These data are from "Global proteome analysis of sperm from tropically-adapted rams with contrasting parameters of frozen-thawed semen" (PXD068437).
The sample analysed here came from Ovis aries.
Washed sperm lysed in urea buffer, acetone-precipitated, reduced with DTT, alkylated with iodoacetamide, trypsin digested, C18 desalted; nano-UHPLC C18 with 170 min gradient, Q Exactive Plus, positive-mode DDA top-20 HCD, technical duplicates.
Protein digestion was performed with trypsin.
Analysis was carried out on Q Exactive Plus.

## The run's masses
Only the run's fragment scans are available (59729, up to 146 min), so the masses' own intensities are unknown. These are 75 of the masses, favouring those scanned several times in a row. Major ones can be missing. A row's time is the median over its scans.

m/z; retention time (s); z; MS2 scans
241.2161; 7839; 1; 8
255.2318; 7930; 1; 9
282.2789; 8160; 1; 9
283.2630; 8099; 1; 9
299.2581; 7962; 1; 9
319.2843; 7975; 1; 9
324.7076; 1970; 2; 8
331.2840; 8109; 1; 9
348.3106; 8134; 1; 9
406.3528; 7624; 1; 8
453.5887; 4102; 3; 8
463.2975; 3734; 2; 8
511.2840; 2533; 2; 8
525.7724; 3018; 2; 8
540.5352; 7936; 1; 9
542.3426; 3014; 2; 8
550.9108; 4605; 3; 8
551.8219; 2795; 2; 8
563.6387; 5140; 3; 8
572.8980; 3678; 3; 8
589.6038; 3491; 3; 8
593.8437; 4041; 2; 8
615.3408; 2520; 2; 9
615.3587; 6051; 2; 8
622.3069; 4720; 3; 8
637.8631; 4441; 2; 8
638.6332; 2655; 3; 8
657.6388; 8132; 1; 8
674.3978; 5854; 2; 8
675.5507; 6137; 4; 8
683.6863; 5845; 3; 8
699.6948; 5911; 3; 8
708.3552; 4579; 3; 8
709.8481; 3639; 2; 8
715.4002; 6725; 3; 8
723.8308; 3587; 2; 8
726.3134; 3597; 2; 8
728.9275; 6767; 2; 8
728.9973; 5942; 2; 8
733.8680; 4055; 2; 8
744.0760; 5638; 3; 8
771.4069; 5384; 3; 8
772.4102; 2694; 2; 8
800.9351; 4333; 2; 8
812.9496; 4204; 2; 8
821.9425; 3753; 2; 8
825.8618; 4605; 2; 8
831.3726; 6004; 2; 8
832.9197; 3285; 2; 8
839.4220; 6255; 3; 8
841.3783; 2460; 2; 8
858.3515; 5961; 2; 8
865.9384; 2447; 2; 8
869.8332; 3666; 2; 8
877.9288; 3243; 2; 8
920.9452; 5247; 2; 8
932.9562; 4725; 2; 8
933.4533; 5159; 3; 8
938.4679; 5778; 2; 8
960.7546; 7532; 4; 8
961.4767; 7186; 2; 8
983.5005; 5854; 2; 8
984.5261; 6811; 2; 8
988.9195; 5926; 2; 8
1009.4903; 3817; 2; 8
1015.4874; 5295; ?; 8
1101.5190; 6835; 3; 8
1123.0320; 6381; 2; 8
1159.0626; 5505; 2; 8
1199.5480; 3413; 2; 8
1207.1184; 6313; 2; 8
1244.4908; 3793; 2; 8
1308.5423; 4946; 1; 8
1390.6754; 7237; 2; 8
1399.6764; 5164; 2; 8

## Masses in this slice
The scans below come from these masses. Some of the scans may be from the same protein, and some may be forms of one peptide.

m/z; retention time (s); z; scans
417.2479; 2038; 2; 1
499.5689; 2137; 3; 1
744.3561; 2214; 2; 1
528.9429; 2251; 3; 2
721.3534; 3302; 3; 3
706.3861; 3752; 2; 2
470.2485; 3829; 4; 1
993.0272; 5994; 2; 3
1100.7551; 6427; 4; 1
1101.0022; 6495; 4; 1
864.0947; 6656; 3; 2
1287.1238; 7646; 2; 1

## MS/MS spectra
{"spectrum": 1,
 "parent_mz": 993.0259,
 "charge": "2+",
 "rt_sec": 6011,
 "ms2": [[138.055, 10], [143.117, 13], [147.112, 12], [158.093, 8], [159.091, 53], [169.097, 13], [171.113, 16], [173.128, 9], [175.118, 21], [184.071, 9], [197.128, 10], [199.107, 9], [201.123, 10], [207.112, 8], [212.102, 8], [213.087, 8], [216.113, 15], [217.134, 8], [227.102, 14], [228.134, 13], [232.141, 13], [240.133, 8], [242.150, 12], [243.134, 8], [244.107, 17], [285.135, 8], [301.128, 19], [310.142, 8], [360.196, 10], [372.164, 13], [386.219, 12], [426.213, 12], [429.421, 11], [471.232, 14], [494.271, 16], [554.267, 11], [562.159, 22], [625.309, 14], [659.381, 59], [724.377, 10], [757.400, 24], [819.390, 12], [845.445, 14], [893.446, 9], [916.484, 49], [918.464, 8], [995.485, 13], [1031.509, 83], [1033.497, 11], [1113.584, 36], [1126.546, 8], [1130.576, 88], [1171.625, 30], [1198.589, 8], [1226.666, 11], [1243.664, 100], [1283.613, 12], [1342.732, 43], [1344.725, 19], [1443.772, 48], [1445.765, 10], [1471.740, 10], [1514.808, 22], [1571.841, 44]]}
Possible identities:
- AVGWGATVLVDAADTVVQGR (confidence 0.99)
Protein: Huntingtin-interacting protein 1-related protein (JEQ12_012617, A0A835ZL32)
Identified fragments:
1243.66,y12
1130.58,y11
1031.51,y10
659.38,y6
159.09,Imm-W
916.48,y9
1443.77,y14
1571.84,y16
1342.73,y13
1514.81,y15
175.12,y1
301.13,GWG internal
244.11,GW internal
171.11,b2
216.11,GW-28 internal
625.31,b7-18
845.45,y8
471.23,b5
232.14,y2
143.12,a2
228.13,b3
372.16,GWGA internal
360.20,y3
724.38,b8-18
201.12,TV internal
173.13,TV-28 internal
158.09,y1-17

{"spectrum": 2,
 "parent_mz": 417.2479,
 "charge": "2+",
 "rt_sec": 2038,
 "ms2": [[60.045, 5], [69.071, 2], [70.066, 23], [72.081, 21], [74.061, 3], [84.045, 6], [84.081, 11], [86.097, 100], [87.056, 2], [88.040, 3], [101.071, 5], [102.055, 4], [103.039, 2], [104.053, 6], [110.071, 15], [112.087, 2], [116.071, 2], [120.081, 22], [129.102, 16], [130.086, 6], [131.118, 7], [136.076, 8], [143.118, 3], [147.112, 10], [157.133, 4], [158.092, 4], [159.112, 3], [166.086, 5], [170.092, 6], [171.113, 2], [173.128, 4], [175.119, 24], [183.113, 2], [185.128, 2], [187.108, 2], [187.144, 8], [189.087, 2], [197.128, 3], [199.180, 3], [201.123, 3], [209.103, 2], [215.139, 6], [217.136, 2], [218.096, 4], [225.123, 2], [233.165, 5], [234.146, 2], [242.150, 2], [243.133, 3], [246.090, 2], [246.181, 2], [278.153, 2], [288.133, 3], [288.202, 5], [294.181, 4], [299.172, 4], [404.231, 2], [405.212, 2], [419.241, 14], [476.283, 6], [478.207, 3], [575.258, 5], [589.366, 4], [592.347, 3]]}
Possible identities: unassigned

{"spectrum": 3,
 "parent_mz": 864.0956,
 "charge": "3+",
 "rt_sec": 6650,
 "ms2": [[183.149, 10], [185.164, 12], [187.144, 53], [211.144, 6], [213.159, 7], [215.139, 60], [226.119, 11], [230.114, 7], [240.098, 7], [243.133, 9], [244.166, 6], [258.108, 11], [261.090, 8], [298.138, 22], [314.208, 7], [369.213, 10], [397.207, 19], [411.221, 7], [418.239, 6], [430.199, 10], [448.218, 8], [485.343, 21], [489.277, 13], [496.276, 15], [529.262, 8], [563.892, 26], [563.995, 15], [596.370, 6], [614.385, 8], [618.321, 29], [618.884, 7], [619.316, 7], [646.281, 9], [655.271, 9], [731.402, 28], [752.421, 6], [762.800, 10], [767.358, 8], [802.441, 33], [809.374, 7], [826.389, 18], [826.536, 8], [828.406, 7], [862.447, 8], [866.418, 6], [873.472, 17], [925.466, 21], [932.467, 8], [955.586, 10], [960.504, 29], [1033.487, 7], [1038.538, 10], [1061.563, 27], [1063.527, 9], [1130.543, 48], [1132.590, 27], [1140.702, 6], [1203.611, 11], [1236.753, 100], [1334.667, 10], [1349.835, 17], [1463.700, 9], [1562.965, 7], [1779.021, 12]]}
Possible identities:
- QEELGDLVDKEMAATSAAIEAATAR (confidence 0.99)
Protein: Huntingtin-interacting protein 1-related protein (JEQ12_012617, A0A835ZL32)
Identified fragments:
802.44,y8
618.32,y6
960.50,y10
731.40,y7
1061.56,y11
1132.59,y12
873.47,y9
489.28,y5
1203.61,y13
258.11,b2
1334.67,y14
1463.70,y15
767.36,b7-18
230.11,a2
240.10,b2-18
866.42,b8-18
418.24,y4
Likely co-fragmented peptide: TLVPAEVVSENVIPALELVEPIKK (3+), giving b2 215.14, b3 314.21, y4 485.34, y5 614.39, y7 826.54, y11 1236.75, y12 1349.84, y16 1779.02

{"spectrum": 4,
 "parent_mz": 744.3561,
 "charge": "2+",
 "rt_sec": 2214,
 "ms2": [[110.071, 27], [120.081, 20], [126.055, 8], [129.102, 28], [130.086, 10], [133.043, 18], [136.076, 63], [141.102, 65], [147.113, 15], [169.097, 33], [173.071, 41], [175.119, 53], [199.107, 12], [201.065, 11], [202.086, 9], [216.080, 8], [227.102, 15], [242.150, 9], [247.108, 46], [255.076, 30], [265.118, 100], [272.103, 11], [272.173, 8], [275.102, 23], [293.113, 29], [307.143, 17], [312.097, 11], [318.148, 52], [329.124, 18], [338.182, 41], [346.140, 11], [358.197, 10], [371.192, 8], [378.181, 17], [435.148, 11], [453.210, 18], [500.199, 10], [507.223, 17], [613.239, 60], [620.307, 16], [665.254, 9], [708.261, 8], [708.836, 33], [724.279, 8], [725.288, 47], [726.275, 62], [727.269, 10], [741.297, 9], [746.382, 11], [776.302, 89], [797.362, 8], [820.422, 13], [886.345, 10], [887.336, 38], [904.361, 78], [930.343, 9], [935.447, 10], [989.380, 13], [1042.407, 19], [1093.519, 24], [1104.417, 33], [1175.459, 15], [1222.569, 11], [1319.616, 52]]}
Possible identities:
- APPESADSLIEAC(cam)K (confidence 0.99)
Protein: Huntingtin-interacting protein 1-related protein (JEQ12_012617, A0A835ZL32)
Identified fragments:
141.10,a2
1319.62,y12
708.84,y13^2+
169.10,b2
129.10,y1-18
1093.52,y10
133.04,Imm-C(cam)
378.18,y3
307.14,y2
507.22,y4
620.31,y5
147.11,y1
820.42,y7
1222.57,y11
500.20,PESAD internal
935.45,y8
130.09,y1-17

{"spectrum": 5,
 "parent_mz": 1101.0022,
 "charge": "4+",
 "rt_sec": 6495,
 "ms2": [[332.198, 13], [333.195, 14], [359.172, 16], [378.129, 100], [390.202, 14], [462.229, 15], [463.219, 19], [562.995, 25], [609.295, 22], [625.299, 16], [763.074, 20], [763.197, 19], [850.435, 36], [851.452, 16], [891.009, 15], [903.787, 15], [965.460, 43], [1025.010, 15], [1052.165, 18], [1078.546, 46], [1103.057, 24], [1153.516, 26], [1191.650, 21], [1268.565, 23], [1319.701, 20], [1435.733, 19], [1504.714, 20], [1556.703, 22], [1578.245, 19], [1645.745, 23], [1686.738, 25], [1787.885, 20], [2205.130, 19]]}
Possible identities:
- FDDIFGSSSSSDPFNFNSQN(deam)GVNKDEKDQLIDQLFGETR via the M+2 peak (confidence 0.65)
- FDDIFGSSSSSDPFN(deam)FNSQNGVNKDEKDQLIDQLFGETR via the M+2 peak (confidence 0.10)
- FDDIFGSSSSSDPFNFN(deam)SQNGVNKDEKDQLIDQLFGETR via the M+2 peak (confidence 0.10)
- anything else (confidence 0.15)
Protein: Huntingtin-interacting protein 1-related protein (JEQ12_012617, A0A835ZL32)
Identified fragments for the leading candidate:
378.13,b3
1078.55,y9
965.46,y8
850.44,y7
1103.06,y19^2+
609.30,y5
1191.65,y10
1319.70,y11
2205.13,y19
1052.17,y27^3+
359.17,PFN internal
462.23,y4
1025.01,y17^2+

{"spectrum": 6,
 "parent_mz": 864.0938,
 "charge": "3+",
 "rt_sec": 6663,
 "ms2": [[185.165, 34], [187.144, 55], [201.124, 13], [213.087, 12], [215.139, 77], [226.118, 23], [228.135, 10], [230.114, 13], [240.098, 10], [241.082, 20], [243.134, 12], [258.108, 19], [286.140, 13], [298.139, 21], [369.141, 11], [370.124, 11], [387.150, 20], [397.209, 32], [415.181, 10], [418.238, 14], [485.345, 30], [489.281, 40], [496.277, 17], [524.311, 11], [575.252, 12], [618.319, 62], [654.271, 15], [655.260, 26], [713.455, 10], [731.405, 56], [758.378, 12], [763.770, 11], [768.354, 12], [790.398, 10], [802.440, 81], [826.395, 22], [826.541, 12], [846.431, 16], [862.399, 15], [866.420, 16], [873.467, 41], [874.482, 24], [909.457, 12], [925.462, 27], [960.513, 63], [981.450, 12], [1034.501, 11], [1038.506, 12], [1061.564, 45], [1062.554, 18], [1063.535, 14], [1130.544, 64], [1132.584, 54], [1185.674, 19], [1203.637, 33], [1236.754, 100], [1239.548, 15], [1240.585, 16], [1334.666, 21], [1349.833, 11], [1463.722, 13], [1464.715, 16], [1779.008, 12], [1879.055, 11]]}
The same precursor as scan 3 and at about the same time. Recurring here: scan 3's y8, y9, y10, y11, y12, y13, y14 and y15.
Possible identities:
- QEELGDLVDKEMAATSAAIEAATAR (confidence 0.99)
Protein: Huntingtin-interacting protein 1-related protein (JEQ12_012617, A0A835ZL32)
Identified fragments:
802.44,y8
960.51,y10
618.32,y6
731.41,y7
1132.58,y12
1061.56,y11
873.47,y9
489.28,y5
1203.64,y13
655.26,b6-17
1334.67,y14
241.08,b2-17
387.15,b3
258.11,b2
866.42,b8-18
1464.72,y15 isotope
654.27,b6-18
418.24,y4
286.14,LGD internal
1463.72,y15
230.11,a2
981.45,b9-18
243.13,EL internal
768.35,b7-17
369.14,b3-18
370.12,b3-17
240.10,b2-18
415.18,ELGD internal
Likely co-fragmented peptide: TLVPAEVVSENVIPALELVEPIKK (3+), giving b2 215.14, y4 485.35, y6 713.46, y7 826.54, y11 1236.75, y12 1349.83

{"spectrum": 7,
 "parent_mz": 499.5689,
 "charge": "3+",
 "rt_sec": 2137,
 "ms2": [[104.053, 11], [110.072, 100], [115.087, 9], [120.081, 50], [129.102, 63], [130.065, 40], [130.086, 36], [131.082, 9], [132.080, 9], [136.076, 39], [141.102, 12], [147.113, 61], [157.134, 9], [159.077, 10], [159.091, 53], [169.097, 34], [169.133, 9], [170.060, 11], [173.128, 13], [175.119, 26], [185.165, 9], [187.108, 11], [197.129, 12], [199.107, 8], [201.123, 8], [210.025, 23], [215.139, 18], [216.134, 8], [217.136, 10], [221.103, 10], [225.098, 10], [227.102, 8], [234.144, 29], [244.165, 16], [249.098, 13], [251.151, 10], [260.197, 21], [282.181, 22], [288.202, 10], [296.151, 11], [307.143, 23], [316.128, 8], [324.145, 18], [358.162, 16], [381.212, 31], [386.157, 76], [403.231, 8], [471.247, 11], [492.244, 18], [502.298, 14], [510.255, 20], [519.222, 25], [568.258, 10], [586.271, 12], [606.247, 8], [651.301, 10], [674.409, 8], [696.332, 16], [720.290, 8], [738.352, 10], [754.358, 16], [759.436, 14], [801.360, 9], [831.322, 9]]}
Possible identities:
- (pyro)-QHHLSTNWEFSK (confidence 0.99)
Protein: Ribonuclease A-domain domain-containing protein (JEQ12_017975, A0A6P3TU87)
Identified fragments:
110.07,Imm-H
386.16,b3
129.10,y1-18
147.11,y1
159.09,Imm-W
120.08,Imm-F
130.09,y1-17
381.21,y3
234.14,y2
510.26,y4
492.24,y4-18
696.33,y5
358.16,a3
249.10,b2
173.13,LS-28 internal
586.27,b5
221.10,a2
568.26,b5-18
251.15,HL internal
801.36,b7
216.13,y2-18
201.12,LS internal
316.13,WE internal

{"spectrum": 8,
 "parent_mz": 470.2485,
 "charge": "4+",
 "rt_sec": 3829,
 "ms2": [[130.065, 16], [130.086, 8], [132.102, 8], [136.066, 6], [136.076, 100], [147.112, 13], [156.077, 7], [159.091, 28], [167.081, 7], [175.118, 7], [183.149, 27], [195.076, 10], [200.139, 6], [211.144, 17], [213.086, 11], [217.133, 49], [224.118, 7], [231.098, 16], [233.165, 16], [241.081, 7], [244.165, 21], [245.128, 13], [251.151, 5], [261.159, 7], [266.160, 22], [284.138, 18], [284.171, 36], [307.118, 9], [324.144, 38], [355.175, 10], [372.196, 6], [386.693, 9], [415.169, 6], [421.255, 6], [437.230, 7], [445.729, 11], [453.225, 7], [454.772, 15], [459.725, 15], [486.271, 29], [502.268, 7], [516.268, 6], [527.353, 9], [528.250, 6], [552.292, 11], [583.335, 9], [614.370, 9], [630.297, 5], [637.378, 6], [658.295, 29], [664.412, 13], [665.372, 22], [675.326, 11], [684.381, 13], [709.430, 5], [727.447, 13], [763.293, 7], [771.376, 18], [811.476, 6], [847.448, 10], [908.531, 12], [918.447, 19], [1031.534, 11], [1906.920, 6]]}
Possible identities:
- DKNYHIFIYTLWHK (confidence 0.99)
Protein: Ribonuclease A-domain domain-containing protein (JEQ12_017975, A0A6P3TU87)
Identified fragments:
136.08,Imm-Y
284.17,y2
658.30,b5
159.09,Imm-W
266.16,y2-18
918.45,b7
771.38,b6
459.73,b7^2+
684.38,y5
147.11,y1
1031.53,b8
847.45,y6
583.34,y4
130.09,y1-17
453.23,y3-17
437.23,LWH internal
415.17,NYH internal
516.27,b8^2+
630.30,a5

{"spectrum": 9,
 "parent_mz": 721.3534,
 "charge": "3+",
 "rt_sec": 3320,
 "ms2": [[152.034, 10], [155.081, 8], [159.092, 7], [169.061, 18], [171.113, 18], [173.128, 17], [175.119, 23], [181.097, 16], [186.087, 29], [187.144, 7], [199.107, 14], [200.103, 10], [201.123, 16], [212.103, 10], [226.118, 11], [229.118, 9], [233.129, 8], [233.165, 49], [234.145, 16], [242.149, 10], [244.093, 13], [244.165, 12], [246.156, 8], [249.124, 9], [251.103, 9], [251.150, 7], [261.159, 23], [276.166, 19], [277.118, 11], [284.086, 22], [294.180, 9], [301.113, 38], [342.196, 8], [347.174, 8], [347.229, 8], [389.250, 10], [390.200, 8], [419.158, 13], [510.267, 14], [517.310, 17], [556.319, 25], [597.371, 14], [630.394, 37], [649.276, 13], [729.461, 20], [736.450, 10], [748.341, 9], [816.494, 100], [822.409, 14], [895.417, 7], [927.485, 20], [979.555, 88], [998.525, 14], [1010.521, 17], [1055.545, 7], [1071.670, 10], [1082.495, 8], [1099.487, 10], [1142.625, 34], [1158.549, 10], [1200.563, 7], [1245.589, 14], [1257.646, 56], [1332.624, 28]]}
Possible identities:
- LFEEPTLSSC(cam)AGSADHLLSK (confidence 0.99)
Protein: Huntingtin-interacting protein 1-related protein (JEQ12_012617, A0A835ZL32)
Identified fragments:
233.17,a2
1332.62,y13
261.16,b2
927.49,y9
234.15,y2
822.41,y16^2+
1245.59,y12
597.37,y5
998.53,y10
1158.55,y11
390.20,b3
347.23,y3

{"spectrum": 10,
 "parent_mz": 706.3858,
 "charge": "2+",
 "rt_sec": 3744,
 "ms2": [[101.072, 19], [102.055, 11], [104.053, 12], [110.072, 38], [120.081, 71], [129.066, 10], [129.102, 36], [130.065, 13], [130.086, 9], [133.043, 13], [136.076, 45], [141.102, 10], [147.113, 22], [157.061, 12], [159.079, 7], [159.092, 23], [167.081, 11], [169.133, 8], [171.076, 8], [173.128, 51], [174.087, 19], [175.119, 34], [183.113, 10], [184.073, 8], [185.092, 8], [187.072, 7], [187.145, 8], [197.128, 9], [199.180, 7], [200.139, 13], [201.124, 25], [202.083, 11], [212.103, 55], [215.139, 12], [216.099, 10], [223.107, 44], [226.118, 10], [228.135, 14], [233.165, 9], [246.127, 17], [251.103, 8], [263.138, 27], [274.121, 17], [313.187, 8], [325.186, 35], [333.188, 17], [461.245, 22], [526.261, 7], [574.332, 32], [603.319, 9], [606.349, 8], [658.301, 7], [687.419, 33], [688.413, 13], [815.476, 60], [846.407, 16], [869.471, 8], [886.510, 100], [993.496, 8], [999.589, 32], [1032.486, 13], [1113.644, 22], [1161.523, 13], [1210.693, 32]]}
Possible identities:
- NSPNLAQLLQASR (confidence 0.99)
Protein: Huntingtin-interacting protein 1-related protein (JEQ12_012617, A0A835ZL32)
Identified fragments:
886.51,y8
815.48,y7
325.19,PNL internal
175.12,y1
687.42,y6
574.33,y5
1210.69,y11
999.59,y9
1113.64,y10
461.25,y4
174.09,a2
101.07,Imm-Q
333.19,y3
202.08,b2
184.07,b2-18
313.19,LAQ internal
526.26,b5

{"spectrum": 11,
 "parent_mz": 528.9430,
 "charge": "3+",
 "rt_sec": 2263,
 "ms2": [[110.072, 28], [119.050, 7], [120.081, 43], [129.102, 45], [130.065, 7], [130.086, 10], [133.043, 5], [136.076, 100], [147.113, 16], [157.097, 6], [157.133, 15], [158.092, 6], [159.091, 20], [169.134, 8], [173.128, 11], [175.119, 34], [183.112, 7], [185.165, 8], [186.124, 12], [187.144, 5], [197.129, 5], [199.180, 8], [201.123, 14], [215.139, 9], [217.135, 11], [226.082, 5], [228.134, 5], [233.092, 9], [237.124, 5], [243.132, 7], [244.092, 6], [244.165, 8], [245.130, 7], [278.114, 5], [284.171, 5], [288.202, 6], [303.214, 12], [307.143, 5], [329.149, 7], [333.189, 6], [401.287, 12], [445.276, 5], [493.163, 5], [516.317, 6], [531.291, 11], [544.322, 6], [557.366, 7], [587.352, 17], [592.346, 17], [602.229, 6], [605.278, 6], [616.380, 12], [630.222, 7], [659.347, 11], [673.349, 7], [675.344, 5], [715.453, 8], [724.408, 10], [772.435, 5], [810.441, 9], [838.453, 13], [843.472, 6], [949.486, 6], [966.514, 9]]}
Possible identities:
- YNELVQNHADLLR (confidence 0.99)
Protein: Huntingtin-interacting protein 1-related protein (JEQ12_012617, A0A835ZL32)
Identified fragments:
136.08,Imm-Y
175.12,y1
110.07,Imm-H
587.35,y5
838.45,y7
401.29,y3
724.41,y6
966.51,y8
158.09,y1-17
949.49,y8-17
516.32,y4
288.20,y2
278.11,b2

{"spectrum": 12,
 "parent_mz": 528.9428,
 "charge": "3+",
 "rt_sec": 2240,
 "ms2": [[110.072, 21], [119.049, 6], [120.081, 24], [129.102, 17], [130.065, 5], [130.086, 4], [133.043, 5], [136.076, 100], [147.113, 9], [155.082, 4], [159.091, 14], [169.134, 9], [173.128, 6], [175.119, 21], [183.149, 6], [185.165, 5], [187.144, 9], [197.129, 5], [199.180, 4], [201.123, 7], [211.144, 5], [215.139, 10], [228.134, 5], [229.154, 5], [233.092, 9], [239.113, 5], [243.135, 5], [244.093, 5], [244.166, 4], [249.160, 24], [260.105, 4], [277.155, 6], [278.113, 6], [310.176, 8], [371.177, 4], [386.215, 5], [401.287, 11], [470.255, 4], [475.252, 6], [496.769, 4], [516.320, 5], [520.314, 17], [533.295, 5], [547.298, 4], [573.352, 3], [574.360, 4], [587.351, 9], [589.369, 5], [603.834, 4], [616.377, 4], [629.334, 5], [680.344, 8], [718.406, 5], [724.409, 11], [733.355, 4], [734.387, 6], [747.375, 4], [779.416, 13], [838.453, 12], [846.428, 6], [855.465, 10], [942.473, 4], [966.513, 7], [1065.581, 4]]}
Same precursor as scan 11 and at about the same time. Shared peaks include that scan's b2, y1, y3, y4, y5, y6, y7 and y8.
Possible identities:
- YNELVQNHADLLR (confidence 0.99)
Protein: Huntingtin-interacting protein 1-related protein (JEQ12_012617, A0A835ZL32)
Identified fragments:
136.08,Imm-Y
110.07,Imm-H
175.12,y1
838.45,y7
724.41,y6
401.29,y3
587.35,y5
966.51,y8
278.11,b2
533.30,y9^2+
516.32,y4
260.11,b2-18
1065.58,y9

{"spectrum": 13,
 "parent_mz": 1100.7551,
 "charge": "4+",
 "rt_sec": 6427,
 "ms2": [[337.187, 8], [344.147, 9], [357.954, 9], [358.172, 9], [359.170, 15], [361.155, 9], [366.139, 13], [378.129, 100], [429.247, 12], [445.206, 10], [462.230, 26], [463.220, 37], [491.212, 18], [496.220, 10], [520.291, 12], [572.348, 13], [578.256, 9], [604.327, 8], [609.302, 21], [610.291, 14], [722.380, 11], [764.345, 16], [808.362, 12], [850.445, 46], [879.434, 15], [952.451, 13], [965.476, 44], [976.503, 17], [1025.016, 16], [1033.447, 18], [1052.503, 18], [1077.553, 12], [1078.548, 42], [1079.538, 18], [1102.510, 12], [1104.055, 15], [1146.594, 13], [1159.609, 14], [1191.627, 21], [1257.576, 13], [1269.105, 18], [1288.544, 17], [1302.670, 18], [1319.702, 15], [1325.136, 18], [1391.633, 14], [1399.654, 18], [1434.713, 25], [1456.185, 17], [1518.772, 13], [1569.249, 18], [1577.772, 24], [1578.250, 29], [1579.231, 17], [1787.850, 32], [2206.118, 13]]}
Possible identities:
- FDDIFGSSSSSDPFNFNSQN(deam)GVNKDEKDQLIDQLFGETR via the M+1 peak (confidence 0.65)
- FDDIFGSSSSSDPFNFN(deam)SQNGVNKDEKDQLIDQLFGETR via the M+1 peak (confidence 0.15)
- anything else (confidence 0.20)
Protein: Huntingtin-interacting protein 1-related protein (JEQ12_012617, A0A835ZL32), if the peptide is right
Identified fragments for the leading candidate:
378.13,b3
850.45,y7
965.48,y8
1078.55,y9
463.22,a4
462.23,y4
1434.71,y12
1577.77,y27^2+
1191.63,y10
609.30,y5
491.21,b4
1569.25,y27-17^2+
1302.67,y11-17
1325.14,y23^2+
1288.54,b24-17^2+
1025.02,y17^2+
1319.70,y11
359.17,PFN internal
722.38,y6
445.21,y4-17
358.17,NKD internal
344.15,DDI internal

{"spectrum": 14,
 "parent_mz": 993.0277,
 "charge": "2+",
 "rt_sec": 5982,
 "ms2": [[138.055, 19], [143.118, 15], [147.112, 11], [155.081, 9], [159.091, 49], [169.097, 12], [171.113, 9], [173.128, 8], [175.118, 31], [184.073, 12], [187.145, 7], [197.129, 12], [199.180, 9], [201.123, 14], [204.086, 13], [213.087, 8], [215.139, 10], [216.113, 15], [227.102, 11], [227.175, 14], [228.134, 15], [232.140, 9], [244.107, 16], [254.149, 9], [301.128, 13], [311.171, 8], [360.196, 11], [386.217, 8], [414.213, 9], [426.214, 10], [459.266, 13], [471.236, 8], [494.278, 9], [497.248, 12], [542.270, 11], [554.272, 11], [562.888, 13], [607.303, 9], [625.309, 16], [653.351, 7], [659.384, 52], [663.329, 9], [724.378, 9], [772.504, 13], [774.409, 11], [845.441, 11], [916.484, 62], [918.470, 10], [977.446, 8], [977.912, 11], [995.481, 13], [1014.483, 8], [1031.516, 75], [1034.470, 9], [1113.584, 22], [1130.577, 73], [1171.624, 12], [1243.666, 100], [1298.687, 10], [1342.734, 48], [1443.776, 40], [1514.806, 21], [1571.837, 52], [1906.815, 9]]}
Same precursor as scan 1 and at about the same time. Shared peaks include that scan's y9, y10, y11, y12, y13, y14, y15 and y16.
Possible identities:
- AVGWGATVLVDAADTVVQGR (confidence 0.99)
Protein: Huntingtin-interacting protein 1-related protein (JEQ12_012617, A0A835ZL32)
Identified fragments:
1243.67,y12
1031.52,y10
1130.58,y11
916.48,y9
1571.84,y16
659.38,y6
159.09,Imm-W
1342.73,y13
1443.78,y14
175.12,y1
1514.81,y15
244.11,GW internal
625.31,b7-18
143.12,a2
216.11,GW-28 internal
228.13,b3
201.12,TV internal
459.27,y4
301.13,GWG internal
774.41,y7
845.44,y8
360.20,y3
542.27,b6
414.21,b4
171.11,b2
724.38,b8-18
232.14,y2
1014.48,y10-17
386.22,a4
173.13,TV-28 internal
471.24,b5

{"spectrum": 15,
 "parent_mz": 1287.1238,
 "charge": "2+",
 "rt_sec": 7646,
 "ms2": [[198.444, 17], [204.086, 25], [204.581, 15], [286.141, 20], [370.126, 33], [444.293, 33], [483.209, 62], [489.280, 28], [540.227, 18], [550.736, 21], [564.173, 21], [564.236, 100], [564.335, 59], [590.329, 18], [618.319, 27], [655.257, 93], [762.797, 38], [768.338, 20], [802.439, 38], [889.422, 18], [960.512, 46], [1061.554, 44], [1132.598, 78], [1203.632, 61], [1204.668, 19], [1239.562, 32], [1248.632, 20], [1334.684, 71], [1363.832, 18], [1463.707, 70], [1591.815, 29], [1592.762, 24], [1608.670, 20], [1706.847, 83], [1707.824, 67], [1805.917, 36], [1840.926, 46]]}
Compared with scan 6, this peptide measures about 17.03 Da lighter. Shared peaks include scan 6's y6, y8, y10, y11, y12, y13, y14 and y15. Shifted by that mass: scan 6's b3 to 370.13.
Possible identities:
- (pyro)-QEELGDLVDKEMAATSAAIEAATAR (confidence 0.99)
Protein: Huntingtin-interacting protein 1-related protein (JEQ12_012617, A0A835ZL32)
Identified fragments:
655.26,b6
1706.85,y17
1132.60,y12
1334.68,y14
1463.71,y15
483.21,b4
1203.63,y13
960.51,y10
1061.55,y11
802.44,y8
1805.92,y18
370.13,b3
1239.56,b11
1591.82,y16
489.28,y5
618.32,y6
768.34,b7
286.14,LGD internal
540.23,b5

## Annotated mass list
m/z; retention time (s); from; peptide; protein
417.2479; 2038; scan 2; unknown; -
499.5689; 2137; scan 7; (pyro)-QHHLSTNWEFSK; Ribonuclease A-domain domain-containing protein (A0A6P3TU87)
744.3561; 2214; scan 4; APPESADSLIEAC(cam)K; Huntingtin-interacting protein 1-related protein (A0A835ZL32)
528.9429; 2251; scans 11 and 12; YNELVQNHADLLR; Huntingtin-interacting protein 1-related protein (A0A835ZL32)
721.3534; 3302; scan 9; LFEEPTLSSC(cam)AGSADHLLSK; Huntingtin-interacting protein 1-related protein (A0A835ZL32)
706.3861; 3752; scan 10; NSPNLAQLLQASR; Huntingtin-interacting protein 1-related protein (A0A835ZL32)
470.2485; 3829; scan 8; DKNYHIFIYTLWHK; Ribonuclease A-domain domain-containing protein (A0A6P3TU87)
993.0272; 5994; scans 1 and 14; AVGWGATVLVDAADTVVQGR; Huntingtin-interacting protein 1-related protein (A0A835ZL32)
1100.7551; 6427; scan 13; FDDIFGSSSSSDPFNFNSQN(deam)GVNKDEKDQLIDQLFGETR via the M+1 peak (uncertain); Huntingtin-interacting protein 1-related protein (A0A835ZL32), if the peptide is right
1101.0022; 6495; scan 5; FDDIFGSSSSSDPFNFNSQN(deam)GVNKDEKDQLIDQLFGETR via the M+2 peak (uncertain); Huntingtin-interacting protein 1-related protein (A0A835ZL32)
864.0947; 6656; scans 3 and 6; QEELGDLVDKEMAATSAAIEAATAR; Huntingtin-interacting protein 1-related protein (A0A835ZL32)
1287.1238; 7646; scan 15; (pyro)-QEELGDLVDKEMAATSAAIEAATAR; Huntingtin-interacting protein 1-related protein (A0A835ZL32)

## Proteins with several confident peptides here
- Scans 1, 3, 4, 5, 6, 9, 10, 11, 12, 14 and 15: 7 peptides of Huntingtin-interacting protein 1-related protein (JEQ12_012617, A0A835ZL32). These scans cover residues 366-404, 494-506, 660-679, 732-745, 795-819, 897-916 and 947-959 of its 1056 residues. Scan 13 may belong here too.
- Scans 7 and 8: 2 peptides of Ribonuclease A-domain domain-containing protein (JEQ12_017975, A0A6P3TU87). These scans cover residues 36-47 and 62-75 of its 146 residues.